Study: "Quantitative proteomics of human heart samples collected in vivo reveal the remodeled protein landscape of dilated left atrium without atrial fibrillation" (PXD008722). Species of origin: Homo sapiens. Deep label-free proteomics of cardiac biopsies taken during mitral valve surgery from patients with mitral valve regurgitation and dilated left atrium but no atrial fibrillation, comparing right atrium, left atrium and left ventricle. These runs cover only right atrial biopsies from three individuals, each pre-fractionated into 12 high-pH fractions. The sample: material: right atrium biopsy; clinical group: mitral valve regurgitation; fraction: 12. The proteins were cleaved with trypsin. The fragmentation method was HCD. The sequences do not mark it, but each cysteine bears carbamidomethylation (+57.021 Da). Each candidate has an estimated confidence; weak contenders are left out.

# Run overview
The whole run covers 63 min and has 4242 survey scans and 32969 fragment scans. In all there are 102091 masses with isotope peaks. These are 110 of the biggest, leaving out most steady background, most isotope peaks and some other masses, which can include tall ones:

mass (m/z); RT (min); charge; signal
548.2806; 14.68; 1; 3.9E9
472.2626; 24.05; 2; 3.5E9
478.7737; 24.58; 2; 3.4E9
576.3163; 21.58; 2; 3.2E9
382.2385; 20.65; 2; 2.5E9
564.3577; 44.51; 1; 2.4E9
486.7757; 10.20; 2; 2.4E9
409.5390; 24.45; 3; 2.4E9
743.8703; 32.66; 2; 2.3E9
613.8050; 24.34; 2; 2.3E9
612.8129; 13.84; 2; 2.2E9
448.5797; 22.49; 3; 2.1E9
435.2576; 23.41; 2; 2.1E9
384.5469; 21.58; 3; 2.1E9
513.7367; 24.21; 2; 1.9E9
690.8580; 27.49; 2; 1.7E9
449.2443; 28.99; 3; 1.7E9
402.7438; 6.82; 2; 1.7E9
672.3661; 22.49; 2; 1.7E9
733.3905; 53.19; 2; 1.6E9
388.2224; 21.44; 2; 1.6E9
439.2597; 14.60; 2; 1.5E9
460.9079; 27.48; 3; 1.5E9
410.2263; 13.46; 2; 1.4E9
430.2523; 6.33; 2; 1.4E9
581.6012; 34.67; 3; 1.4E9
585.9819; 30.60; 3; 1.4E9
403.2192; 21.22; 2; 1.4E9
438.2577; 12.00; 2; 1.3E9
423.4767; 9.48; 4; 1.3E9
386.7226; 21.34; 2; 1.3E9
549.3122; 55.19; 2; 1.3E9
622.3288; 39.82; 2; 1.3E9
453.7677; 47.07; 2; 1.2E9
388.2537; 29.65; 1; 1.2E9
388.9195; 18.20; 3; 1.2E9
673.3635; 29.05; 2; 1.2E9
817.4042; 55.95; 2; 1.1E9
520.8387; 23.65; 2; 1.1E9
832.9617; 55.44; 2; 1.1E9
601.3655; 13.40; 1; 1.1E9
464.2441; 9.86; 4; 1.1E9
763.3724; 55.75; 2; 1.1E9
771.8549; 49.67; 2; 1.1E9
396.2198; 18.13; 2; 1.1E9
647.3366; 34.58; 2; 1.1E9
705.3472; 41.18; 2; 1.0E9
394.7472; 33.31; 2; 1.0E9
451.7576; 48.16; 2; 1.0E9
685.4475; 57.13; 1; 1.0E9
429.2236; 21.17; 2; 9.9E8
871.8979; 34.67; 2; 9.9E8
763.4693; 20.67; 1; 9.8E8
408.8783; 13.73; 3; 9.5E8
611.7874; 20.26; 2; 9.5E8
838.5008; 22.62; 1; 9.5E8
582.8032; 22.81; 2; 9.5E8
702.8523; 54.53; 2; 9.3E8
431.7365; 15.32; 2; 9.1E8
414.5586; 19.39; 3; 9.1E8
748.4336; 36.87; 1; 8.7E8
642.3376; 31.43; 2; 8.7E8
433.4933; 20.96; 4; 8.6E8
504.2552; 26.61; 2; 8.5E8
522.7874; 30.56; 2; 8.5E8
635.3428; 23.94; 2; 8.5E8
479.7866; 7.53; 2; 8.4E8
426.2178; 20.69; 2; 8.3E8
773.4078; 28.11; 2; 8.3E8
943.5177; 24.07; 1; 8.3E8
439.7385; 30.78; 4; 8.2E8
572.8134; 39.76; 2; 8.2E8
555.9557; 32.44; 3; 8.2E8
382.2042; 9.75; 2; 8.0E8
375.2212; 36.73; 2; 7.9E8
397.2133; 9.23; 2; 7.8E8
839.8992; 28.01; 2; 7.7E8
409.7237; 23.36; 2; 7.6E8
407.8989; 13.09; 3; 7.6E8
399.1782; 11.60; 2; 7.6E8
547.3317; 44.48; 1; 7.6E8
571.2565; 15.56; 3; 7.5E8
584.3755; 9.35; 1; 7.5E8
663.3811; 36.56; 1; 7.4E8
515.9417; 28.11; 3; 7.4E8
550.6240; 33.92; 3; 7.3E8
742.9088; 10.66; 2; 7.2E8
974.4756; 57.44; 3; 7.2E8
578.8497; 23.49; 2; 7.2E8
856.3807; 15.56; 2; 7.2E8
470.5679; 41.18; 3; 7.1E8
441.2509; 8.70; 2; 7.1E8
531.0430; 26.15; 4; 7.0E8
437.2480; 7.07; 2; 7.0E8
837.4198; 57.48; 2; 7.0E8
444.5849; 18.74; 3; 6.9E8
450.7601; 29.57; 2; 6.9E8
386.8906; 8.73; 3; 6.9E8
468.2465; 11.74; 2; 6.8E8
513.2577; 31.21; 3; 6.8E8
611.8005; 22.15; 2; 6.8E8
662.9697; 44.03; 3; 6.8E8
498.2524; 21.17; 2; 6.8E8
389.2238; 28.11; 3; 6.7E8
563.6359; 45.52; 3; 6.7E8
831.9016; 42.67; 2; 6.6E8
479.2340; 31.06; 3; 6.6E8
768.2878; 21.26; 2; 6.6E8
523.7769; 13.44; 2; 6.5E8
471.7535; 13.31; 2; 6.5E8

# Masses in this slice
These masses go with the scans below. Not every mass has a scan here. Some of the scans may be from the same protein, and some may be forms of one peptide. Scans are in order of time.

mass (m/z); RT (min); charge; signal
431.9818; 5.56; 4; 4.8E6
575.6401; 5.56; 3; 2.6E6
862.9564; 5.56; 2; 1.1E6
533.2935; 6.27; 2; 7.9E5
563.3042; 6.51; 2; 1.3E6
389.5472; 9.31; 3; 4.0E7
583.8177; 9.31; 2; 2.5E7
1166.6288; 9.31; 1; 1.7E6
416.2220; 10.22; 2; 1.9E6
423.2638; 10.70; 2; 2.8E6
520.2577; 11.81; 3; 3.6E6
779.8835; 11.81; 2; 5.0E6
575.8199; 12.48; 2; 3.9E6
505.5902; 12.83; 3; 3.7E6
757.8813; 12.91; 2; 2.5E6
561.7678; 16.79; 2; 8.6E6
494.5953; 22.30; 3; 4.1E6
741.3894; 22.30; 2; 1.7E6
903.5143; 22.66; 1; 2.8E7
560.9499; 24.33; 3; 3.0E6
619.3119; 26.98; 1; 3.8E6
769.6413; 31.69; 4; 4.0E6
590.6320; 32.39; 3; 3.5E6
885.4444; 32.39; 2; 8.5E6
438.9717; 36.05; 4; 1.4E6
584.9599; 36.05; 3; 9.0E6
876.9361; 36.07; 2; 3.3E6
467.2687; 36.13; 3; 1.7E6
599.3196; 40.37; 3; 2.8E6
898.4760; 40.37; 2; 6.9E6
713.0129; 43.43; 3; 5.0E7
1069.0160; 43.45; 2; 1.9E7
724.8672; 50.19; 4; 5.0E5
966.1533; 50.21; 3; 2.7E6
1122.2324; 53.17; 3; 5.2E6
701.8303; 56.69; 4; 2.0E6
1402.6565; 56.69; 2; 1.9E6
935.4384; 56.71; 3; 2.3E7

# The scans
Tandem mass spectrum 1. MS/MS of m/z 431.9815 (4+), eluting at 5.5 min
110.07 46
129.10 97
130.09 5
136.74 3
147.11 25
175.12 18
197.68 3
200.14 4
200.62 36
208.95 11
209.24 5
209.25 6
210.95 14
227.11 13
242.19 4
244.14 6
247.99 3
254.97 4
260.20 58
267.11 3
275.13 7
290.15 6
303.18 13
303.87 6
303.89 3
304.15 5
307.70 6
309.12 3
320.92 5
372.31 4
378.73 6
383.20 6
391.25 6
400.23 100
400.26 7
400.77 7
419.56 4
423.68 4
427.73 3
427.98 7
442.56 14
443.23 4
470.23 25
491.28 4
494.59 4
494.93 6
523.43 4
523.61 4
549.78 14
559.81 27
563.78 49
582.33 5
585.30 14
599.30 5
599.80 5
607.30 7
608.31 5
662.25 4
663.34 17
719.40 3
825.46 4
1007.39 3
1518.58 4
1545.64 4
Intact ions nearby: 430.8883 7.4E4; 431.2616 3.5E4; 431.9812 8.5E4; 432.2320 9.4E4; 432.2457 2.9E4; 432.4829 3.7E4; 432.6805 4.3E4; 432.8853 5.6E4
Annotation:
m/z 110.07: immonium H
m/z 175.12: y1+
m/z 200.14: internal-AK
m/z 200.62: y3++
m/z 227.11: b2-NH3+
m/z 244.14: b2+
m/z 267.11: internal-EH
m/z 275.13: internal-HH
m/z 303.18: y2+
m/z 304.15: b5++
m/z 383.20: y3-NH3+
m/z 400.23: y3+
m/z 427.73: precursor-NH3++++
m/z 427.98: precursor-NH3++++ 13C
m/z 442.56: b11+++
m/z 470.23: b4+
m/z 491.28: y8++
m/z 494.59: y12+++
m/z 494.93: y12+++ 13C
m/z 559.81: y9++
m/z 563.78: b9++
m/z 582.33: y5-NH3+
m/z 599.30: b10++
m/z 599.80: b10++ 13C
m/z 607.30: b5+
m/z 663.34: b11++
m/z 825.46: y7+
ID: SRPEHHRPEAKPQR
Probability: 99%
Other possibilities: none in contention
Protein: Nutritionally-regulated adipose and cardiac enriched protein homolog (NRAC, Q8N912)

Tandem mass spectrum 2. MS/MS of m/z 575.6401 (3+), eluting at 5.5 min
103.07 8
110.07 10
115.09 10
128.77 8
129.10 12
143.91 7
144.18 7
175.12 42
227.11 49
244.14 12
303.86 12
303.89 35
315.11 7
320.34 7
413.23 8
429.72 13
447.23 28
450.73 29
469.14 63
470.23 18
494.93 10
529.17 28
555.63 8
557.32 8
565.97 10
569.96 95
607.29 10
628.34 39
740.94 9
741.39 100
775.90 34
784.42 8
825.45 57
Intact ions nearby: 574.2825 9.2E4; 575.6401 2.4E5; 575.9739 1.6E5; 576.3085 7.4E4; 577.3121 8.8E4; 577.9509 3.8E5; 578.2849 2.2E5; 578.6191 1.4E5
The same neutral mass as scan 1, in a different charge state and at about the same time. The peaks in common include scan 1's b2+, b4+, b5+, y1+ and y7+.
Annotation:
m/z 110.07: immonium H
m/z 175.12: y1+
m/z 227.11: b2-NH3+
m/z 244.14: b2+
m/z 413.23: y7++
m/z 450.73: b7++
m/z 470.23: b4+
m/z 569.96: precursor-NH3+++
m/z 607.29: b5+
m/z 628.34: y10++
m/z 741.39: y12++
m/z 775.90: b13++
m/z 825.45: y7+
ID: SRPEHHRPEAKPQR
Probability: 90%
Other possibilities: none in contention
Protein: Nutritionally-regulated adipose and cardiac enriched protein homolog (NRAC, Q8N912)

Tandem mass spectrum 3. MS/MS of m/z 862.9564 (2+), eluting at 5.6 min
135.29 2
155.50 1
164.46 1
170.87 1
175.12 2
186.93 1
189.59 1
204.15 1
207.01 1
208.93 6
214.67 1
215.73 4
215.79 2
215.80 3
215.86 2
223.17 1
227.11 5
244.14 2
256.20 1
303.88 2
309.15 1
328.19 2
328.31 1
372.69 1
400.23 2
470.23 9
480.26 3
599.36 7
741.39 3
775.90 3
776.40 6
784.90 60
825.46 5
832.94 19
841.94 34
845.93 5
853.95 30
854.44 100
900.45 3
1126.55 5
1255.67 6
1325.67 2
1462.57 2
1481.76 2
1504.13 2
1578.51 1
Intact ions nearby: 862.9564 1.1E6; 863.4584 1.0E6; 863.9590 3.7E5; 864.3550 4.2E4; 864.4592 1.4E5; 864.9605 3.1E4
Same neutral mass as scan 2, in a different charge state and at about the same time. Shared peaks include scan 2's b2+, b4+, b13++, y1+, y7+ and y12++.
Annotation:
m/z 175.12: y1+
m/z 227.11: b2-NH3+
m/z 244.14: b2+
m/z 400.23: y3+
m/z 470.23: b4+
m/z 599.36: y5+
m/z 741.39: y12++
m/z 775.90: b13++
m/z 825.46: y7+
m/z 853.95: precursor-H2O++
m/z 854.44: precursor-NH3++
m/z 900.45: b7+
m/z 1126.55: b9+
m/z 1255.67: y10+
m/z 1325.67: b11+
m/z 1481.76: y12+
ID: SRPEHHRPEAKPQR
Probability: 90%
Other possibilities: none in contention
Protein: Nutritionally-regulated adipose and cardiac enriched protein homolog (NRAC, Q8N912)

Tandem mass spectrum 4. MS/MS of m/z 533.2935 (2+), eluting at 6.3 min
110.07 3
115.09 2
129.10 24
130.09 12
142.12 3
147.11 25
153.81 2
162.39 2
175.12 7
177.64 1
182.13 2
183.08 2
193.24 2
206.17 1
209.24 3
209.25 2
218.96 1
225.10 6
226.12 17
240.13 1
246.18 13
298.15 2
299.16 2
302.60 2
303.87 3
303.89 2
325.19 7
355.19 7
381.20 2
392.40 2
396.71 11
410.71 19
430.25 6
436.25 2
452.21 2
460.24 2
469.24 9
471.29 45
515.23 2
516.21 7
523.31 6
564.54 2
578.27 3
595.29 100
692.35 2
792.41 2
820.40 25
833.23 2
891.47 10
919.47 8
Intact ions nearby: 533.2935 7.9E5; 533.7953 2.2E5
Annotation:
m/z 110.07: immonium H
m/z 129.10: y1-H2O+
m/z 130.09: y1-NH3+
m/z 147.11: y1+
m/z 225.10: b2+
m/z 226.12: internal-PQ
m/z 246.18: y2+
m/z 298.15: b5++
m/z 325.19: internal-PQV
m/z 381.20: b3+
m/z 410.71: b7++
m/z 460.24: b8++
m/z 471.29: y4+
m/z 578.27: b5-NH3+
m/z 595.29: b5+
m/z 692.35: b6+
m/z 792.41: a7+
m/z 820.40: b7+
m/z 891.47: a8+
m/z 919.47: b8+
ID: SHRVDPQVK
Probability: 99%
Other possibilities: none in contention
Protein: Actin filament-associated protein 1-like 1 (AFAP1L1, Q8TED9)

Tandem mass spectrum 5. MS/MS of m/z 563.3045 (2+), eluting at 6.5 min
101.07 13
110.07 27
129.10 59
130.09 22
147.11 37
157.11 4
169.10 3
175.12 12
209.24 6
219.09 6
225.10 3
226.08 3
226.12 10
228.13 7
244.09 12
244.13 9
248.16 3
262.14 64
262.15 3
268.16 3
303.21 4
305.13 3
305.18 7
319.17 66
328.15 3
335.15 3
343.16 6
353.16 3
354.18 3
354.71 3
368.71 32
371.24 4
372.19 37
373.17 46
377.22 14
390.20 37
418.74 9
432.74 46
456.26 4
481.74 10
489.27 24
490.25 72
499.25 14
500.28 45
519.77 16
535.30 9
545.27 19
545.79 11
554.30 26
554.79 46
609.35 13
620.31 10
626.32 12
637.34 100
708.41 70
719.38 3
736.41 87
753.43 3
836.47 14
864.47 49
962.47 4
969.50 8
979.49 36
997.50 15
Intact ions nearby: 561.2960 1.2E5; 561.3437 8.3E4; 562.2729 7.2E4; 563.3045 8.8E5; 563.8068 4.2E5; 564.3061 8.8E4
Annotation:
m/z 101.07: immonium Q
m/z 110.07: immonium H
m/z 129.10: y1-H2O+
m/z 130.09: y1-NH3+
m/z 147.11: y1+
m/z 228.13: internal-VQ
m/z 244.09: internal-QD
m/z 244.13: y2-H2O+
m/z 262.14: y2+
m/z 319.17: b5++
m/z 343.16: internal-VQD
m/z 368.71: b6++
m/z 371.24: b3+
m/z 372.19: y3-H2O+
m/z 373.17: y3-NH3+
m/z 390.20: y3+
m/z 432.74: b7++
m/z 481.74: b8-NH3++
m/z 489.27: y4+
m/z 490.25: b8++
m/z 500.28: b4+
m/z 554.30: precursor-H2O++
m/z 554.79: precursor-NH3++
m/z 609.35: a5+
m/z 620.31: b5-NH3+
m/z 626.32: y5+
m/z 637.34: b5+
m/z 708.41: a6+
m/z 719.38: b6-NH3+
m/z 736.41: b6+
m/z 836.47: a7+
m/z 864.47: b7+
m/z 962.47: b8-NH3+
m/z 969.50: y8+
m/z 979.49: b8+
ID: RLTEHVQDK
Probability: 99%
Other possibilities: none in contention
Protein: Glycerol-3-phosphate acyltransferase 4 (GPAT4, Q86UL3)

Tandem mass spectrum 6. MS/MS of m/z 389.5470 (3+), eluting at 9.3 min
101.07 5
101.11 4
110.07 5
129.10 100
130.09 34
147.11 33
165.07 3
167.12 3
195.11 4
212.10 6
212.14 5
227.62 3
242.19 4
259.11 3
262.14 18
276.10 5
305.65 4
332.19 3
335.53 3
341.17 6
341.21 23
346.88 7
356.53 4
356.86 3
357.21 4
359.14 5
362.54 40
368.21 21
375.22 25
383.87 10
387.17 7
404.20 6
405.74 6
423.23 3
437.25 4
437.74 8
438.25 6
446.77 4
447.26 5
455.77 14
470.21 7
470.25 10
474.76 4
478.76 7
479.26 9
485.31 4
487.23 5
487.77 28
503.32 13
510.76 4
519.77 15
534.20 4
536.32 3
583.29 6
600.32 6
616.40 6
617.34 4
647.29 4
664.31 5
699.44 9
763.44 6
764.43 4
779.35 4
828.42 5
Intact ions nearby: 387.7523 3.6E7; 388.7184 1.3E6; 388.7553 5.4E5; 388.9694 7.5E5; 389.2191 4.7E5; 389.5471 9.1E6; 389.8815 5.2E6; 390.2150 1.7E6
Annotation:
m/z 101.07: immonium Q
m/z 101.11: a1+
m/z 129.10: y1-H2O+
m/z 130.09: y1-NH3+
m/z 147.11: y1+
m/z 212.14: b2-CH4SO+
m/z 259.11: b2-NH3+
m/z 262.14: y2+
m/z 357.21: y3-H2O+
m/z 368.21: precursor-CH4SO+++
m/z 375.22: y3+
m/z 383.87: precursor-NH3+++
m/z 387.17: b3-NH3+
m/z 404.20: b3+
m/z 437.25: y7-H2O++
m/z 437.74: y7-NH3++
m/z 485.31: y4-H2O+
m/z 487.23: b4-CH4SO+
m/z 487.77: y8-CH4SO++
m/z 503.32: y4+
m/z 510.76: b8++
m/z 519.77: y8++
m/z 534.20: b4-NH3+
m/z 600.32: b5-CH4SO+
m/z 616.40: y5+
m/z 647.29: b5-NH3+
m/z 664.31: b5+
m/z 699.44: y6-CH4SO+
m/z 763.44: y6+
ID: KM(ox)QM(ox)LKLDK
Probability: 99%
Other possibilities: none in contention
Protein: Tropomyosin alpha-1 chain (TPM1, P09493) (or a close relative)

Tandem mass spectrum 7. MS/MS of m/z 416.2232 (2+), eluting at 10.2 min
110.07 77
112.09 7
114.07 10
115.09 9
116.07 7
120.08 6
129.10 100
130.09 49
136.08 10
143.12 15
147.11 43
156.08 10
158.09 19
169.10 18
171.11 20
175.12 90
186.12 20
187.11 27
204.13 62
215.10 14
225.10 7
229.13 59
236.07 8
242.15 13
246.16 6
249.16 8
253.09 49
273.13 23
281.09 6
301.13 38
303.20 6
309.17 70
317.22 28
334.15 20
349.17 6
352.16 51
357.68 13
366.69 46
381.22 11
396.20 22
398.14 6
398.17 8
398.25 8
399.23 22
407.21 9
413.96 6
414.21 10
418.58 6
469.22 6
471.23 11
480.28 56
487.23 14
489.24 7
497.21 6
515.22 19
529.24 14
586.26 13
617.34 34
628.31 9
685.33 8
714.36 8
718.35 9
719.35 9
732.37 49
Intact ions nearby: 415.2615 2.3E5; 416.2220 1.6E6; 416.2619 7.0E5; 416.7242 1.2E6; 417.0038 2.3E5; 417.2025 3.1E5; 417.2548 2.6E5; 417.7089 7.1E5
Annotation:
m/z 110.07: immonium H
m/z 129.10: y1-H2O+
m/z 130.09: y1-NH3+
m/z 136.08: immonium Y
m/z 143.12: internal-LG-CO
m/z 147.11: y1+
m/z 171.11: internal-LG
m/z 186.12: y2-H2O+
m/z 187.11: a2+
m/z 204.13: y2+
m/z 215.10: b2+
m/z 225.10: internal-DH-CO
m/z 253.09: internal-DH
m/z 273.13: internal-HY-CO
m/z 301.13: internal-HY
m/z 309.17: y5++
m/z 317.22: y3+
m/z 334.15: b3-H2O+
m/z 352.16: b3+
m/z 357.68: y6-H2O++
m/z 366.69: y6++
m/z 407.21: precursor-H2O++
m/z 414.21: internal-HYL
m/z 471.23: internal-HYLG
m/z 480.28: y4+
m/z 487.23: a4+
m/z 497.21: b4-H2O+
m/z 515.22: b4+
m/z 529.24: internal-DHYL
m/z 617.34: y5+
m/z 628.31: b5+
m/z 685.33: b6+
m/z 714.36: y6-H2O+
m/z 732.37: y6+
ID: VDHYLGK
Probability: 99%
Other possibilities: none in contention
Protein: GDH/6PGL endoplasmic bifunctional protein (H6PD, O95479)

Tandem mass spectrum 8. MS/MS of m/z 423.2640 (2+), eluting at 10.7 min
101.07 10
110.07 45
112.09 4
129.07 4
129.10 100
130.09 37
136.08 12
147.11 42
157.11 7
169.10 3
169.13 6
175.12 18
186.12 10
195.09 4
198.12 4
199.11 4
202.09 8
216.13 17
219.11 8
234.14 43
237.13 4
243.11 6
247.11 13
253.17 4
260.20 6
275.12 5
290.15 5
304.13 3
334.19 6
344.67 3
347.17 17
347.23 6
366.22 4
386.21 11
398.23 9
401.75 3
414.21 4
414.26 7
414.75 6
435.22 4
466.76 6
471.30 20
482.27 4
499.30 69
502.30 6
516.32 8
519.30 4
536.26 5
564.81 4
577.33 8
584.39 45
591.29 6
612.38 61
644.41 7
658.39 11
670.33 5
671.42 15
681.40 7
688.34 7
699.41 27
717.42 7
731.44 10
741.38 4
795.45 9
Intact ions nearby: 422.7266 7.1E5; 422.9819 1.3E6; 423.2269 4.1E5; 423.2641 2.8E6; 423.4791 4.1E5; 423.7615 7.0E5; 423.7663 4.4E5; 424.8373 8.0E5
Annotation:
m/z 112.09: immonium R-NH3
m/z 129.10: y1-H2O+
m/z 130.09: y1-NH3+
m/z 147.11: y1+
m/z 216.13: y2-H2O+
m/z 234.14: y2+
m/z 347.23: y3+
m/z 386.21: b4+
m/z 414.26: precursor-H2O++
m/z 414.75: precursor-NH3++
m/z 471.30: a5+
m/z 482.27: b5-NH3+
m/z 499.30: b5+
m/z 584.39: a6+
m/z 612.38: b6+
m/z 671.42: a7+
m/z 681.40: b7-H2O+
m/z 699.41: b7+
ID: RAASLLSK
Probability: 95%
Other possibilities: none in contention
Protein: Isoform 3 of Phosphorylase b kinase regulatory subunit beta (PHKB, Q93100-3)

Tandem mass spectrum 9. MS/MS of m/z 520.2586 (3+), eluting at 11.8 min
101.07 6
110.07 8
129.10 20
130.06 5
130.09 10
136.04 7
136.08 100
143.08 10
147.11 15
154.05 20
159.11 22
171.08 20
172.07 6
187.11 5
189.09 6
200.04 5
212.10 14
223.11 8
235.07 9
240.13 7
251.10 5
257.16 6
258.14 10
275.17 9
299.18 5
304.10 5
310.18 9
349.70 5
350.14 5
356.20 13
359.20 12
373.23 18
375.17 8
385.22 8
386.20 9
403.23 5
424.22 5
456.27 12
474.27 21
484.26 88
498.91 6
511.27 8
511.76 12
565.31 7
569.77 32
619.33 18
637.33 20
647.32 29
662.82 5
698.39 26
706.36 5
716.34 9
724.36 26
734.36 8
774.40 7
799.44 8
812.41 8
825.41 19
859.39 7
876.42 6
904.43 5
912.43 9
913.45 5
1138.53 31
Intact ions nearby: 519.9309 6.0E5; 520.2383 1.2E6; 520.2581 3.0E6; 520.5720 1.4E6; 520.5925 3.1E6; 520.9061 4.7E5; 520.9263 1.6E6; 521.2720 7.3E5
Annotation:
m/z 101.07: immonium Q
m/z 129.10: y1-H2O+
m/z 130.09: y1-NH3+
m/z 136.08: immonium Y
m/z 143.08: internal-AA
m/z 147.11: y1+
m/z 171.08: internal-ST-H2O
m/z 189.09: internal-ST
m/z 223.11: internal-YS-CO
m/z 251.10: internal-YS
m/z 257.16: y2-H2O+
m/z 258.14: y2-NH3+
m/z 275.17: y2+
m/z 299.18: b3+
m/z 356.20: b4+
m/z 385.22: y3-H2O+
m/z 386.20: y3-NH3+
m/z 403.23: y3+
m/z 456.27: a5+
m/z 474.27: y4+
m/z 484.26: b5+
m/z 569.77: b11-H2O++
m/z 619.33: a6+
m/z 637.33: y5+
m/z 647.32: b6+
m/z 706.36: a7+
m/z 716.34: b7-H2O+
m/z 724.36: y6+
m/z 734.36: b7+
m/z 825.41: y7+
m/z 904.43: b9-H2O+
m/z 1138.53: b11-H2O+
ID: RAAGQYSTSYAQQK
Probability: 99%
Other possibilities: none in contention
Protein: Isoform 2 of Dynamin-like GTPase OPA1, mitochondrial (OPA1, O60313-2) (or a close relative)

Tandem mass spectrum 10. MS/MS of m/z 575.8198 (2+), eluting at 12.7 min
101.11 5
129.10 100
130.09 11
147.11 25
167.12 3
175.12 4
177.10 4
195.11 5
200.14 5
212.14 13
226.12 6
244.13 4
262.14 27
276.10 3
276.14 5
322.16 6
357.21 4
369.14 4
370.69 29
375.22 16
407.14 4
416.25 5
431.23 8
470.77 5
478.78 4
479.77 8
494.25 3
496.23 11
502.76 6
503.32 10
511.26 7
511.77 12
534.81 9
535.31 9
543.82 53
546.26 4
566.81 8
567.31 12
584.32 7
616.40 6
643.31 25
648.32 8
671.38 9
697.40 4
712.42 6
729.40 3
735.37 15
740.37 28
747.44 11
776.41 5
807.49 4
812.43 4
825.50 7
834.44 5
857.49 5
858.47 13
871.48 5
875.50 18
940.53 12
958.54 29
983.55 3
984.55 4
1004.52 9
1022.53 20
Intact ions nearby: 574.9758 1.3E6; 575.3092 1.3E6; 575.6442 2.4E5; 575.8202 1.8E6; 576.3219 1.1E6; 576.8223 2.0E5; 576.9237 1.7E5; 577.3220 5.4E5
Relative to scan 6, the neutral mass is about 15.99 Da lighter. Recurring here: that scan's y1+, y2+, y3+, y4+ and y5+. Shifted by that mass, divided by the ion's charge: that scan's b5+ to 648.32, b8++ to 502.76, y6+ to 747.44, y8++ to 511.77.
Annotation:
m/z 101.11: a1+
m/z 129.10: y1-H2O+
m/z 130.09: y1-NH3+
m/z 147.11: y1+
m/z 212.14: b2-CH4SO+
m/z 244.13: y2-H2O+
m/z 262.14: y2+
m/z 276.14: b2+
m/z 357.21: y3-H2O+
m/z 375.22: y3+
m/z 407.14: internal-M(ox)QM
m/z 479.77: y8-CH4SO++
m/z 502.76: b8++
m/z 503.32: y4+
m/z 511.77: y8++
m/z 543.82: precursor-CH4SO++
m/z 566.81: precursor-H2O++
m/z 567.31: precursor-NH3++
m/z 584.32: b5-CH4SO+
m/z 616.40: y5+
m/z 648.32: b5+
m/z 747.44: y6+
m/z 776.41: b6+
m/z 825.50: b7-CH4SO+
m/z 857.49: y7-H2O+
m/z 858.47: y7-NH3+
m/z 871.48: b7-H2O+
m/z 875.50: y7+
m/z 940.53: b8-CH4SO+
m/z 958.54: y8-CH4SO+
m/z 1004.52: b8+
m/z 1022.53: y8+
ID: KM(ox)QMLKLDK
Probability: 99%
Other possibilities: none in contention
Protein: Tropomyosin alpha-1 chain (TPM1, P09493) (or a close relative)
Probable second peptide in the scan: AKIQDKEGIPPDQQR/3 at m/z 574.98, with y1+ 175.12, b2+ 200.14, y3+ 431.23, y4+ 546.26, y5+ 643.31, y6+ 740.37, b9+ 983.55

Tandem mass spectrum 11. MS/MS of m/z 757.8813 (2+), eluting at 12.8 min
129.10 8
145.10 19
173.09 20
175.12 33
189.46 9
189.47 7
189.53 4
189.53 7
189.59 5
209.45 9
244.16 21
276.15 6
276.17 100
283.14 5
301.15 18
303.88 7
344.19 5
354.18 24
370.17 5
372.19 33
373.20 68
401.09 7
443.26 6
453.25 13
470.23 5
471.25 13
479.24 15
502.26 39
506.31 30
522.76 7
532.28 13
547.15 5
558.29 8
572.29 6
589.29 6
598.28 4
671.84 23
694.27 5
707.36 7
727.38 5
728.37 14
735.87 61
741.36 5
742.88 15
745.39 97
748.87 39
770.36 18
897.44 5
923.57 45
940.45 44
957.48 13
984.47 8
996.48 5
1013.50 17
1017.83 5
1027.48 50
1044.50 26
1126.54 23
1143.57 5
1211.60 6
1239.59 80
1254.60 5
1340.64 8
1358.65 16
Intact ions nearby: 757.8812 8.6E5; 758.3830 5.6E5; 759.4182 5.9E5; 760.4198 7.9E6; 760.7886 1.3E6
Annotation:
m/z 145.10: a2+
m/z 173.09: b2+
m/z 175.12: y1+
m/z 276.17: y2+
m/z 283.14: b4-H2O+
m/z 301.15: b4+
m/z 344.19: a5+
m/z 354.18: b5-H2O+
m/z 372.19: b5+
m/z 443.26: a6+
m/z 453.25: b6-H2O+
m/z 470.23: y8-H2O++
m/z 471.25: b6+
m/z 479.24: y8++
m/z 502.26: y4+
m/z 522.76: y9++
m/z 558.29: b7+
m/z 572.29: y10++
m/z 671.84: y13++
m/z 707.36: y14++
m/z 727.38: y6-H2O+
m/z 728.37: y6-NH3+
m/z 745.39: y6+
m/z 748.87: precursor-H2O++
m/z 770.36: b9+
m/z 940.45: y8-NH3+
m/z 957.48: y8+
m/z 996.48: b11-NH3+
m/z 1013.50: b11+
m/z 1027.48: y9-NH3+
m/z 1044.50: y9+
m/z 1126.54: y10-NH3+
m/z 1143.57: y10+
m/z 1211.60: a13+
m/z 1239.59: b13+
m/z 1254.60: y12-NH3+
m/z 1340.64: b14+
ID: TAAGAVSPDSRPETR
Probability: 99%
Other possibilities: none in contention
Protein: Nutritionally-regulated adipose and cardiac enriched protein homolog (NRAC, Q8N912)

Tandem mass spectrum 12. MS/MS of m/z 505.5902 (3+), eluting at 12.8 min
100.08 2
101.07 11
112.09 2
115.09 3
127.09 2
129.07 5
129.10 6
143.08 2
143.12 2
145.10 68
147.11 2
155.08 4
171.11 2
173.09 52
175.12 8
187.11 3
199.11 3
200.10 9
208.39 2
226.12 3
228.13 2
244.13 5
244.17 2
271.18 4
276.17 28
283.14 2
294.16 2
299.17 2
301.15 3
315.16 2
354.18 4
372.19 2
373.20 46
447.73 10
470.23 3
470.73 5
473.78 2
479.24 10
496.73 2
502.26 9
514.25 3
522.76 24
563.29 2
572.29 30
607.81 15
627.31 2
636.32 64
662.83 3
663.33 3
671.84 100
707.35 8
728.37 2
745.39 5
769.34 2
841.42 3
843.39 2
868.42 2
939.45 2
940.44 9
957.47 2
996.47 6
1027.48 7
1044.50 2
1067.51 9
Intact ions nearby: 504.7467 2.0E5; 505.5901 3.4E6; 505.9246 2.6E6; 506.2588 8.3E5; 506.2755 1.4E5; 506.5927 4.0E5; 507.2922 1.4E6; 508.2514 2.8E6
The same neutral mass as scan 11, in a different charge state and at about the same time. The peaks in common include scan 11's y6+, y8+, y8++, y9+, y9++, y10++, y13++ and y14++.
Annotation:
m/z 101.07: internal-AG-CO
m/z 112.09: immonium R-NH3
m/z 115.09: internal-AA-CO
m/z 129.07: internal-AG
m/z 143.08: internal-AA
m/z 143.12: internal-AV-CO
m/z 145.10: a2+
m/z 155.08: b2-H2O+
m/z 171.11: internal-AV
m/z 173.09: b2+
m/z 175.12: y1+
m/z 187.11: internal-VS
m/z 200.10: internal-AAG
m/z 226.12: b3-H2O+
m/z 228.13: internal-GAV
m/z 244.13: b3+
m/z 276.17: y2+
m/z 283.14: b4-H2O+
m/z 299.17: internal-AGAV
m/z 301.15: b4+
m/z 315.16: internal-GAVS
m/z 354.18: b5-H2O+
m/z 372.19: b5+
m/z 373.20: y6++
m/z 470.23: y8-H2O++
m/z 470.73: y8-NH3++
m/z 479.24: y8++
m/z 502.26: y4+
m/z 514.25: y9-NH3++
m/z 522.76: y9++
m/z 563.29: y10-H2O++
m/z 572.29: y10++
m/z 607.81: y11++
m/z 627.31: y12-H2O++
m/z 636.32: y12++
m/z 662.83: y13-H2O++
m/z 663.33: y13-H2O++ 13C
m/z 671.84: y13++
m/z 707.35: y14++
m/z 728.37: y6-NH3+
m/z 745.39: y6+
m/z 843.39: y7-NH3+
m/z 940.44: y8-NH3+
m/z 957.47: y8+
m/z 996.47: b11-NH3+
m/z 1027.48: y9-NH3+
m/z 1044.50: y9+
ID: TAAGAVSPDSRPETR
Probability: 99%
Other possibilities: none in contention
Protein: Nutritionally-regulated adipose and cardiac enriched protein homolog (NRAC, Q8N912)

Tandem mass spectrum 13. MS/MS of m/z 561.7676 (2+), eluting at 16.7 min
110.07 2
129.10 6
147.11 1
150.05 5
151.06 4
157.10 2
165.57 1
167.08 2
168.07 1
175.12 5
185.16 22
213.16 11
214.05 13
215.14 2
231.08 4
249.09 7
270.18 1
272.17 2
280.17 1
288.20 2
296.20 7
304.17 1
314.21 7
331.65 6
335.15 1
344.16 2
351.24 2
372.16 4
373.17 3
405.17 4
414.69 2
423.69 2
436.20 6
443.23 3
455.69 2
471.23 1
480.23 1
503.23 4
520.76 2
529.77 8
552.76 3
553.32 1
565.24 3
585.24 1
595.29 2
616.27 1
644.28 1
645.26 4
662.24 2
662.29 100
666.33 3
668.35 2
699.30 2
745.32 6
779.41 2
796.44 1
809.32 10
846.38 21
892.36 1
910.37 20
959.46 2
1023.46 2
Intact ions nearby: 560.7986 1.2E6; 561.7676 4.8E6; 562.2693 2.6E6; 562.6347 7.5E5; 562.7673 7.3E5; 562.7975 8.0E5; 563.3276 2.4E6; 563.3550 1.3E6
Annotation:
m/z 175.12: y1+
m/z 185.16: a2+
m/z 213.16: b2+
m/z 215.14: internal-LT
m/z 231.08: internal-TM(ox)-H2O
m/z 249.09: internal-TM(ox)
m/z 296.20: b3-H2O+
m/z 314.21: b3+
m/z 331.65: y5++
m/z 335.15: y2+
m/z 373.17: y6-CH4SO++
m/z 405.17: y6++
m/z 423.69: y7-CH4SO++
m/z 436.20: y3+
m/z 443.23: b4-H2O+
m/z 455.69: y7++
m/z 503.23: y8-H2O++
m/z 529.77: precursor-CH4SO++
m/z 552.76: precursor-H2O++
m/z 565.24: y4+
m/z 644.28: y5-H2O+
m/z 645.26: y5-NH3+
m/z 662.29: y5+
m/z 745.32: y6-CH4SO+
m/z 809.32: y6+
m/z 846.38: y7-CH4SO+
m/z 892.36: y7-H2O+
m/z 910.37: y7+
m/z 959.46: y8-CH4SO+
m/z 1023.46: y8+
ID: VLTM(ox)PETCR
Probability: 99%
Other possibilities: none in contention
Protein: 26S proteasome non-ATPase regulatory subunit 1 (PSMD1, Q99460)

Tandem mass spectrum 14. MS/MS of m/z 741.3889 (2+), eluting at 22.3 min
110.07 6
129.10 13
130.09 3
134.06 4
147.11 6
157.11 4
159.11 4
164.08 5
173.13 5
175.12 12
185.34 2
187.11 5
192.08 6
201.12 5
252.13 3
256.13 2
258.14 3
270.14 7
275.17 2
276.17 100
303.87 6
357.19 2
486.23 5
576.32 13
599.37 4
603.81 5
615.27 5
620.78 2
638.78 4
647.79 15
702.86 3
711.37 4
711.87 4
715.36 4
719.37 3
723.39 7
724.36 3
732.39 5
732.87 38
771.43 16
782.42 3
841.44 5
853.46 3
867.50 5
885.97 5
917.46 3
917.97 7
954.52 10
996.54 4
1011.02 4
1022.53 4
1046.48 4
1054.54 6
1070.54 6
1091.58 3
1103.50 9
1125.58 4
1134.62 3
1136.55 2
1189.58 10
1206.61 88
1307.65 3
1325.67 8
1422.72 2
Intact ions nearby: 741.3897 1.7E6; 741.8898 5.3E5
Annotation:
m/z 110.07: immonium H
m/z 157.11: y1-H2O+
m/z 175.12: y1+
m/z 276.17: y2+
m/z 357.19: b3+
m/z 486.23: b4+
m/z 603.81: b10++
m/z 615.27: b5+
m/z 732.39: precursor-H2O++
m/z 732.87: precursor-NH3++
m/z 841.44: b7+
m/z 867.50: y7+
m/z 954.52: b8+
m/z 996.54: y8+
m/z 1091.58: b9+
m/z 1125.58: y9+
m/z 1189.58: b10-NH3+
m/z 1206.61: b10+
m/z 1307.65: b11+
m/z 1325.67: y11+
ID: RAEEELLLHDTR
Probability: 99%
Other possibilities: none in contention
Protein: Protein phosphatase 1 regulatory subunit 12C (PPP1R12C, Q9BZL4)

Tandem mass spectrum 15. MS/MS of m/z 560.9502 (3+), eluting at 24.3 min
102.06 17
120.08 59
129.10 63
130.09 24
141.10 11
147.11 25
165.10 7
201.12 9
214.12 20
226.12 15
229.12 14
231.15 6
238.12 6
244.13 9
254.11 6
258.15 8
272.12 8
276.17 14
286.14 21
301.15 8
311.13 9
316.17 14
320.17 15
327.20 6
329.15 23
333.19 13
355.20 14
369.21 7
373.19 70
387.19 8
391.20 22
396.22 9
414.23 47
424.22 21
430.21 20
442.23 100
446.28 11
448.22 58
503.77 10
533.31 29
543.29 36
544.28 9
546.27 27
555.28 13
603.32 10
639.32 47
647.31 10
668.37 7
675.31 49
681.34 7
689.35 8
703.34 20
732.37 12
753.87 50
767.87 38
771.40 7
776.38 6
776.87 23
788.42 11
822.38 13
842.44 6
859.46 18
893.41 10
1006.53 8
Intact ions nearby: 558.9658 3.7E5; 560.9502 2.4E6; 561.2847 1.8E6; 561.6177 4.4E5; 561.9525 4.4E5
Annotation:
m/z 102.06: immonium E
m/z 120.08: immonium F
m/z 129.10: y1-H2O+
m/z 130.09: y1-NH3+
m/z 147.11: y1+
m/z 258.15: y2-H2O+
m/z 320.17: b2+
m/z 387.19: y3-NH3+
m/z 503.77: y8++
m/z 546.27: b4+
m/z 555.28: precursor-NH3+++
m/z 639.32: b10++
m/z 647.31: a5+
m/z 675.31: b5+
m/z 681.34: y11++
m/z 703.34: b11++
m/z 753.87: y12-H2O++
m/z 767.87: b12++
m/z 771.40: y6-NH3+
m/z 788.42: y6+
m/z 822.38: b6+
m/z 842.44: y7-NH3+
m/z 859.46: y7+
m/z 893.41: b7+
m/z 1006.53: y8+
ID: RYPEEFALRDQEK
Probability: 99%
Other possibilities: none in contention
Protein: 6-phosphofructo-2-kinase/fructose-2,6-bisphosphatase 2 (PFKFB2, O60825)

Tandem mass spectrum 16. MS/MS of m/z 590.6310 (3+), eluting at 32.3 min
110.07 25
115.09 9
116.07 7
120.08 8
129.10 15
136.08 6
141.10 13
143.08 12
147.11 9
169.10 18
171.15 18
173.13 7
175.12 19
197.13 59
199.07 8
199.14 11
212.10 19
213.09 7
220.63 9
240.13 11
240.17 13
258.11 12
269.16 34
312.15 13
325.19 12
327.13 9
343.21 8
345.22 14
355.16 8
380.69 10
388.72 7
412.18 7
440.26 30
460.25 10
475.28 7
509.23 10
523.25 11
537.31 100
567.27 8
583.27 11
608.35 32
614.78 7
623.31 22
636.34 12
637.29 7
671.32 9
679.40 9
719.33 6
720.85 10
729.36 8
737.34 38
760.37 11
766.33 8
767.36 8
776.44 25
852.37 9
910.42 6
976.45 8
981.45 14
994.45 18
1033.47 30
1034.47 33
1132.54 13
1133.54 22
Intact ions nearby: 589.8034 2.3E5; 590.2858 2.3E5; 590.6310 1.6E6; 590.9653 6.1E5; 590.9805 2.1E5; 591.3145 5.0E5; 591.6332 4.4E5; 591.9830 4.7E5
Annotation:
m/z 115.09: a2+
m/z 143.08: b2+
m/z 175.12: y1+
m/z 212.10: internal-GPG
m/z 220.63: y4++
m/z 240.13: internal-PAA
m/z 258.11: b3+
m/z 269.16: y5++
m/z 343.21: y3+
m/z 355.16: b4+
m/z 388.72: y8++
m/z 412.18: b5+
m/z 440.26: y4+
m/z 509.23: b6+
m/z 537.31: y5+
m/z 583.27: internal-PGAELD
m/z 608.35: y6+
m/z 766.33: b9+
m/z 776.44: y8+
m/z 994.45: b11+
ID: AADPGPGAELDPAAPPPAR
Probability: 99%
Other possibilities: none in contention
Protein: Protein phosphatase 1 regulatory subunit 12C (PPP1R12C, Q9BZL4)

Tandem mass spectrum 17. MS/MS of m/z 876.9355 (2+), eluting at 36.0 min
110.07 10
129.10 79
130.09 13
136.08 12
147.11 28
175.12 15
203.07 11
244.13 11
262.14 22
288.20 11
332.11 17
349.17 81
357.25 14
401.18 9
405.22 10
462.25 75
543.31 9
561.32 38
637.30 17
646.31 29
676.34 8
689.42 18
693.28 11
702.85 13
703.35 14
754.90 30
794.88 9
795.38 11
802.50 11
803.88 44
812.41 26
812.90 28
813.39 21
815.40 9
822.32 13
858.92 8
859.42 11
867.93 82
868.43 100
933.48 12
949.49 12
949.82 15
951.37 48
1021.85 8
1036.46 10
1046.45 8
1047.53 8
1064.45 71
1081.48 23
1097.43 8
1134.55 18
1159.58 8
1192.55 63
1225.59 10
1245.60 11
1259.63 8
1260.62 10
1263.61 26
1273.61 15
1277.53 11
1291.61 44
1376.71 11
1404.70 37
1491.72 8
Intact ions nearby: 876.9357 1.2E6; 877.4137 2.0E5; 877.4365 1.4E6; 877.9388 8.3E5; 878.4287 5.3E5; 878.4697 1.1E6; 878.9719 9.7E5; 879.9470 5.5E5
Annotation:
m/z 129.10: y1-H2O+
m/z 130.09: y1-NH3+
m/z 136.08: immonium Y
m/z 147.11: y1+
m/z 203.07: internal-SD
m/z 244.13: y2-H2O+
m/z 262.14: y2+
m/z 349.17: y3+
m/z 401.18: b3+
m/z 462.25: y4+
m/z 543.31: y5-H2O+
m/z 561.32: y5+
m/z 637.30: b10-H2O++
m/z 646.31: b10++
m/z 689.42: y6+
m/z 693.28: b5+
m/z 702.85: b11++
m/z 703.35: b11++ 13C
m/z 754.90: y12++
m/z 794.88: b13-H2O++
m/z 795.38: b13-H2O++ 13C
m/z 802.50: y7+
m/z 803.88: b13++
m/z 812.41: y13++
m/z 822.32: b6+
m/z 867.93: precursor-H2O++
m/z 868.43: precursor-NH3++
m/z 951.37: b7+
m/z 1036.46: a8+
m/z 1046.45: b8-H2O+
m/z 1064.45: b8+
m/z 1192.55: b9+
m/z 1273.61: b10-H2O+
m/z 1291.61: b10+
m/z 1404.70: b11+
m/z 1491.72: b12+
ID: EDRYEEEIKVLSDK
Probability: 99%
Other possibilities: none in contention
Protein: Tropomyosin alpha-1 chain (TPM1, P09493)

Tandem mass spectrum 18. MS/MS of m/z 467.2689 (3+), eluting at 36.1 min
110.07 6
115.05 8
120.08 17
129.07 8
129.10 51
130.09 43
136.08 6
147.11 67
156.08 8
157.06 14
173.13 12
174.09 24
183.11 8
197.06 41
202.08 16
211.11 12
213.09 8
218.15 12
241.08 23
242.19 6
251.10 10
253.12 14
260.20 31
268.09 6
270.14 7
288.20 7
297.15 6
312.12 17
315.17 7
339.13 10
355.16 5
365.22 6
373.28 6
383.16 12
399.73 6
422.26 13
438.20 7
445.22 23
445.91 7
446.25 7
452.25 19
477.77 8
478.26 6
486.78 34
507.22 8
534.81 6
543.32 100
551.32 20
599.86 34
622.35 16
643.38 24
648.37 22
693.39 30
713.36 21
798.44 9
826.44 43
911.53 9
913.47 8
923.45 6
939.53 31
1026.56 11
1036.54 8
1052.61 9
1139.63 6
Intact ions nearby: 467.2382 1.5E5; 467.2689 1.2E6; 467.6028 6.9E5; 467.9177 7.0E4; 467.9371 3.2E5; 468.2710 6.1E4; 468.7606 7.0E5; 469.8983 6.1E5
Annotation:
m/z 129.10: y1-H2O+
m/z 130.09: y1-NH3+
m/z 147.11: y1+
m/z 174.09: a2+
m/z 202.08: b2+
m/z 242.19: y2-H2O+
m/z 260.20: y2+
m/z 297.15: b3-H2O+
m/z 315.17: b3+
m/z 373.28: y3+
m/z 422.26: y7++
m/z 477.77: y8-H2O++
m/z 478.26: y8-NH3++
m/z 486.78: y8++
m/z 534.81: y9-NH3++
m/z 543.32: y9++
m/z 599.86: y10++
m/z 643.38: y11++
ID: NSLLERENALLK
Probability: 99%
Other possibilities: none in contention
Protein: TSC22 domain family protein 2 (TSC22D2, O75157)

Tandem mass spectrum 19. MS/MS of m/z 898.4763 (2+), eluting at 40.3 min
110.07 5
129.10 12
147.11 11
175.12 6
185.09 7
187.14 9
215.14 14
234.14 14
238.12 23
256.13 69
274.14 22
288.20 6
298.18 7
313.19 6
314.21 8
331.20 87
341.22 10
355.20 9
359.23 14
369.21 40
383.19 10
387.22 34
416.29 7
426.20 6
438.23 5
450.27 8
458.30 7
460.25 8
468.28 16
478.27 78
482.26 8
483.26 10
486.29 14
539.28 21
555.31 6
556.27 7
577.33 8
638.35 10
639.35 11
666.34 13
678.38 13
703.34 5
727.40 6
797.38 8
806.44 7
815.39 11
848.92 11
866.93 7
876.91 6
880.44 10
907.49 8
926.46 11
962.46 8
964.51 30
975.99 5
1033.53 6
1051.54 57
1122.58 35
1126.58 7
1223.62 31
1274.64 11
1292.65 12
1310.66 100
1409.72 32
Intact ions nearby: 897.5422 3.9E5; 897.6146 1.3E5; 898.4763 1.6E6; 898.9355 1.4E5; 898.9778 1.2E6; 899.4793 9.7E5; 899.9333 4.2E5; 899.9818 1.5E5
Annotation:
m/z 129.10: y1-H2O+
m/z 147.11: y1+
m/z 185.09: internal-PS
m/z 187.14: internal-TL-CO
m/z 215.14: internal-TL
m/z 234.14: y2+
m/z 256.13: b3-H2O+
m/z 274.14: b3+
m/z 313.19: y3-H2O+
m/z 314.21: internal-TLV
m/z 331.20: y3+
m/z 359.23: a4+
m/z 369.21: b4-H2O+
m/z 387.22: b4+
m/z 458.30: a5+
m/z 460.25: y4-H2O+
m/z 468.28: b5-H2O+
m/z 478.27: y4+
m/z 486.29: b5+
m/z 555.31: b6-H2O+
m/z 577.33: y5+
m/z 678.38: y6+
m/z 727.40: b8-H2O+
m/z 806.44: y7+
m/z 907.49: y8+
m/z 964.51: y9+
m/z 1033.53: y10-H2O+
m/z 1051.54: y10+
m/z 1122.58: y11+
m/z 1223.62: y12+
m/z 1292.65: y13-H2O+
m/z 1310.66: y13+
m/z 1409.72: y14+
ID: ATTLVSTASGTQTVFPSK
Probability: 99%
Other possibilities: none in contention
Protein: E3 ubiquitin-protein ligase SH3RF2 (SH3RF2, Q8TEC5)

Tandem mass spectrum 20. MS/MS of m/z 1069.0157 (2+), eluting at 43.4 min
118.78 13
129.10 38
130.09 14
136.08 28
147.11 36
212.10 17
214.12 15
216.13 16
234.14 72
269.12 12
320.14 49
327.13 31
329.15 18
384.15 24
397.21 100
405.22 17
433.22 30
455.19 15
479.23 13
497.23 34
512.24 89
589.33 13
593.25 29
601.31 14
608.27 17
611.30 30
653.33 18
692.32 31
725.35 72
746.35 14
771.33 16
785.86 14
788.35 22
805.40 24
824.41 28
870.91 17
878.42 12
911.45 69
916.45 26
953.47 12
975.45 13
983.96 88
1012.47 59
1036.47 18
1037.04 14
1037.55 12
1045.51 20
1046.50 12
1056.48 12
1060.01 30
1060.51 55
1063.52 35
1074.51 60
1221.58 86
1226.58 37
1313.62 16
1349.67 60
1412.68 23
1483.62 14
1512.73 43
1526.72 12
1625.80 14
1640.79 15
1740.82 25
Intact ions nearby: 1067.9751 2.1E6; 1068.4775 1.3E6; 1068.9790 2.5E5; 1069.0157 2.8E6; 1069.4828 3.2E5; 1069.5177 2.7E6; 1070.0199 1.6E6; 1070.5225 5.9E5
Annotation:
m/z 129.10: y1-H2O+
m/z 130.09: y1-NH3+
m/z 136.08: immonium Y
m/z 147.11: y1+
m/z 212.10: internal-PN
m/z 214.12: internal-VN
m/z 216.13: y2-H2O+
m/z 234.14: y2+
m/z 269.12: internal-GPN
m/z 327.13: internal-PND
m/z 329.15: internal-NVD
m/z 384.15: internal-GPND
m/z 397.21: y3+
m/z 455.19: internal-PNDQ
m/z 479.23: b5-H2O+
m/z 497.23: b5+
m/z 512.24: y4+
m/z 608.27: b6-NH3+
m/z 611.30: y5+
m/z 725.35: y6+
m/z 746.35: internal-PNDQYK
m/z 771.33: b7-NH3+
m/z 788.35: b7+
m/z 824.41: y7+
m/z 870.91: b15++
m/z 911.45: y8+
m/z 916.45: b8+
m/z 975.45: y16-NH3++
m/z 983.96: y16++
m/z 1012.47: y17++
m/z 1045.51: b9-H2O+
m/z 1046.50: b9-NH3+
m/z 1060.01: precursor-H2O++
m/z 1060.51: precursor-NH3++
m/z 1063.52: b9+
m/z 1074.51: y9+
m/z 1221.58: y10+
m/z 1226.58: b10+
m/z 1313.62: b11+
m/z 1349.67: y11+
m/z 1412.68: b12+
m/z 1512.73: y12+
m/z 1526.72: b13+
m/z 1625.80: b14+
m/z 1640.79: y13+
m/z 1740.82: b15+
ID: LGPNDQYKFYSVNVDYSK
Probability: 99%
Other possibilities: none in contention
Protein: Cytochrome c oxidase subunit NDUFA4 (NDUFA4, O00483)

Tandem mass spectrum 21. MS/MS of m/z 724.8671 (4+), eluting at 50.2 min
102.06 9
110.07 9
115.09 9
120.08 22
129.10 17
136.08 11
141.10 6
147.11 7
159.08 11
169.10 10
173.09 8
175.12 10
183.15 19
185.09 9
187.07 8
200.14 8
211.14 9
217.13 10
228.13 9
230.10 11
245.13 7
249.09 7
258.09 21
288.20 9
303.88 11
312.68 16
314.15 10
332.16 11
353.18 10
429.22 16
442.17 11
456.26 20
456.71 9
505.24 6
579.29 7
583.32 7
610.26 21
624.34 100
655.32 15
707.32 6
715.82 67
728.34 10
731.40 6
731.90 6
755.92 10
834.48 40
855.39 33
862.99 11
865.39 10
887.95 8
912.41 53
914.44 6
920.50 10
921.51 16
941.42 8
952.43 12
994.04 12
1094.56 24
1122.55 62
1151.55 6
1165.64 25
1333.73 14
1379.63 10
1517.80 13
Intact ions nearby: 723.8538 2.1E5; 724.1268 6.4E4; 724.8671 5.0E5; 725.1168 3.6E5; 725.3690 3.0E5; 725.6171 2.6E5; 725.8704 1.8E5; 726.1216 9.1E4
Annotation:
m/z 102.06: immonium E
m/z 120.08: immonium F
m/z 141.10: internal-AP-CO
m/z 159.08: internal-EG-CO
m/z 169.10: internal-AP
m/z 175.12: y1+
m/z 183.15: internal-PL-CO
m/z 185.09: internal-PS
m/z 187.07: internal-EG
m/z 211.14: internal-PL
m/z 217.13: internal-PF-CO
m/z 230.10: internal-PC-CO
m/z 245.13: internal-PF
m/z 258.09: internal-PC
m/z 312.68: y6++
m/z 314.15: internal-PFS-H2O
m/z 332.16: internal-PFS
m/z 353.18: internal-PSPA
m/z 429.22: b5+
m/z 442.17: internal-PCPS
m/z 456.26: y4+
m/z 456.71: b10++
m/z 505.24: b11++
m/z 583.32: y11++
m/z 610.26: internal-PCPSPA
m/z 624.34: y6+
m/z 655.32: b7+
m/z 834.48: y8+
m/z 855.39: b9+
m/z 887.95: y17++
m/z 912.41: b10+
m/z 921.51: y9+
m/z 1094.56: a12+
m/z 1122.55: b12+
m/z 1165.64: y11+
m/z 1333.73: y13+
m/z 1379.63: b14+
m/z 1517.80: y15+
ID: RGSGAPEAEGPLPCPSPAPFSPLPAPSPR
Probability: 99%
Other possibilities: none in contention
Protein: Calcium/calmodulin-dependent protein kinase type II subunit beta (CAMK2B, Q13554)

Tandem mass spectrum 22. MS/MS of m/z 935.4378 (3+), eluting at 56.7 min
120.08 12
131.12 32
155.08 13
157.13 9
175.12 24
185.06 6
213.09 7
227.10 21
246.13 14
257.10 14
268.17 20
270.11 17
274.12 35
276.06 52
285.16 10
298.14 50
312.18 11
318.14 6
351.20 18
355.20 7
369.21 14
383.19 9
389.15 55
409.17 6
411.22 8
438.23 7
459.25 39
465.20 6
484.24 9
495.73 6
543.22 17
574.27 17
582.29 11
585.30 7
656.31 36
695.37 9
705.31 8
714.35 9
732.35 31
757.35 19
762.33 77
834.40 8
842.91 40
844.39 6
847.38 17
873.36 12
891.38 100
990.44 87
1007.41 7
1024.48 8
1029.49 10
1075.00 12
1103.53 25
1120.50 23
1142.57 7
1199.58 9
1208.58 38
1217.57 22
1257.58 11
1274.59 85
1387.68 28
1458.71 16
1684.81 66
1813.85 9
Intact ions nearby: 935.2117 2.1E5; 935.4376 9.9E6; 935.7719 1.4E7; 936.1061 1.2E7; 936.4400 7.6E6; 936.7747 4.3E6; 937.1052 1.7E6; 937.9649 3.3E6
Annotation:
m/z 120.08: immonium F
m/z 155.08: internal-PG
m/z 175.12: y1+
m/z 213.09: internal-DP
m/z 227.10: internal-EP
m/z 246.13: a2+
m/z 268.17: internal-PGL
m/z 270.11: internal-DPG
m/z 274.12: b2+
m/z 276.06: internal-CD
m/z 285.16: internal-LGN
m/z 298.14: internal-PEA
m/z 312.18: y2+
m/z 369.21: internal-PGLT
m/z 383.19: internal-DPGL
m/z 389.15: b3+
m/z 411.22: internal-PEAL
m/z 459.25: y3+
m/z 465.20: internal-TSFE
m/z 495.73: y8++
m/z 543.22: b5+
m/z 574.27: y4+
m/z 582.29: internal-PEALGN
m/z 656.31: b6+
m/z 705.31: y5+
m/z 757.35: b7+
m/z 762.33: y6+
m/z 834.40: y15-NH3++
m/z 842.91: y15++
m/z 844.39: b8+
m/z 873.36: y7-H2O+
m/z 891.38: y7+
m/z 990.44: y8+
m/z 1024.48: y18++
m/z 1075.00: y19++
m/z 1103.53: y9+
m/z 1120.50: b10+
m/z 1208.58: y22++
m/z 1257.58: y11-NH3+
m/z 1274.59: y11+
m/z 1387.68: y12+
m/z 1458.71: y13+
m/z 1684.81: y15+
m/z 1813.85: y16+
ID: ICDPGLTSFEPEALGNLVEGMDFHR
Probability: 99%
Other possibilities: none in contention
Protein: Calcium/calmodulin-dependent protein kinase type II subunit beta (CAMK2B, Q13554)

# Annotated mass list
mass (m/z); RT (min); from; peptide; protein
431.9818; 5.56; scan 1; SRPEHHRPEAKPQR; NRAC
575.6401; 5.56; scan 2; SRPEHHRPEAKPQR; NRAC
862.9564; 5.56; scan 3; SRPEHHRPEAKPQR; NRAC
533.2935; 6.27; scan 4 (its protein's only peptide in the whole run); SHRVDPQVK; AFAP1L1 (rests on one peptide)
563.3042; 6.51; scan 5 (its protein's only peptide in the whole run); RLTEHVQDK; GPAT4 (rests on one peptide)
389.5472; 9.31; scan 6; KM(ox)QM(ox)LKLDK; TPM1 (or a close relative)
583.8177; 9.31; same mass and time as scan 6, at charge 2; KM(ox)QM(ox)LKLDK; TPM1 (or a close relative)
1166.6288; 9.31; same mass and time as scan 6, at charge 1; KM(ox)QM(ox)LKLDK; TPM1 (or a close relative)
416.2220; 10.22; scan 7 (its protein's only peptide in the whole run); VDHYLGK; H6PD (rests on one peptide)
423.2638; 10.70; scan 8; RAASLLSK; PHKB
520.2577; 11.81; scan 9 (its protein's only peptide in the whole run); RAAGQYSTSYAQQK; OPA1 (or a close relative) (rests on one peptide)
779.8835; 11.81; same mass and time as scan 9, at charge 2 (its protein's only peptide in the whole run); RAAGQYSTSYAQQK; OPA1 (or a close relative) (rests on one peptide)
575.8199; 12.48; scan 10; KM(ox)QMLKLDK; TPM1 (or a close relative)
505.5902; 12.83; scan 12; TAAGAVSPDSRPETR; NRAC
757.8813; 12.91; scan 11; TAAGAVSPDSRPETR; NRAC
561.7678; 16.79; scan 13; VLTM(ox)PETCR; PSMD1
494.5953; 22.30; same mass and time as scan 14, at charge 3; RAEEELLLHDTR; PPP1R12C
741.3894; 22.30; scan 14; RAEEELLLHDTR; PPP1R12C
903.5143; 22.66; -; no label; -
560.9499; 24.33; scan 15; RYPEEFALRDQEK; PFKFB2
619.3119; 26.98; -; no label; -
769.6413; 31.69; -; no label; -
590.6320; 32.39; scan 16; AADPGPGAELDPAAPPPAR; PPP1R12C
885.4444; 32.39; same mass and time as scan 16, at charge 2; AADPGPGAELDPAAPPPAR; PPP1R12C
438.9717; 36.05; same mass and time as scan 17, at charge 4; EDRYEEEIKVLSDK; TPM1
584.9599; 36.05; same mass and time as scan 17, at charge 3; EDRYEEEIKVLSDK; TPM1
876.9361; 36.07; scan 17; EDRYEEEIKVLSDK; TPM1
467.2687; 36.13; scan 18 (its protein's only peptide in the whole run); NSLLERENALLK; TSC22D2 (rests on one peptide)
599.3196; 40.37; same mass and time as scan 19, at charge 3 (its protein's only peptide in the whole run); ATTLVSTASGTQTVFPSK; SH3RF2 (rests on one peptide)
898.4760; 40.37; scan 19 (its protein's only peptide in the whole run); ATTLVSTASGTQTVFPSK; SH3RF2 (rests on one peptide)
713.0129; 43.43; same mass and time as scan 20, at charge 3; LGPNDQYKFYSVNVDYSK; NDUFA4
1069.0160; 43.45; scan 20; LGPNDQYKFYSVNVDYSK; NDUFA4
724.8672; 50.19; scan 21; RGSGAPEAEGPLPCPSPAPFSPLPAPSPR; CAMK2B
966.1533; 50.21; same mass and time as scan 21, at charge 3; RGSGAPEAEGPLPCPSPAPFSPLPAPSPR; CAMK2B
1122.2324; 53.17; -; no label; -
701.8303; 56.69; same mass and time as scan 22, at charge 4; ICDPGLTSFEPEALGNLVEGMDFHR; CAMK2B
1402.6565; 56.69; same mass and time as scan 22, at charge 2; ICDPGLTSFEPEALGNLVEGMDFHR; CAMK2B
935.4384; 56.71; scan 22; ICDPGLTSFEPEALGNLVEGMDFHR; CAMK2B

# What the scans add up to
- Scans 1, 2, 3, 11 and 12: 2 peptides of Nutritionally-regulated adipose and cardiac enriched protein homolog (NRAC, Q8N912). These scans cover residues 3-17 and 51-64 of its 160 residues.
- Scans 6, 10 and 17: 2 peptides of Tropomyosin alpha-1 chain (TPM1, P09493). These scans cover residues 7-15 and 218-231 of its 284 residues. 1 of the peptides could also come from a close relative.
- Scans 14 and 16: 2 peptides of Protein phosphatase 1 regulatory subunit 12C (PPP1R12C, Q9BZL4). These scans cover residues 73-91 and 199-210 of its 782 residues.
- Scans 21 and 22: 2 peptides of Calcium/calmodulin-dependent protein kinase type II subunit beta (CAMK2B, Q13554). These scans cover residues 421-449 and 560-584 of its 666 residues.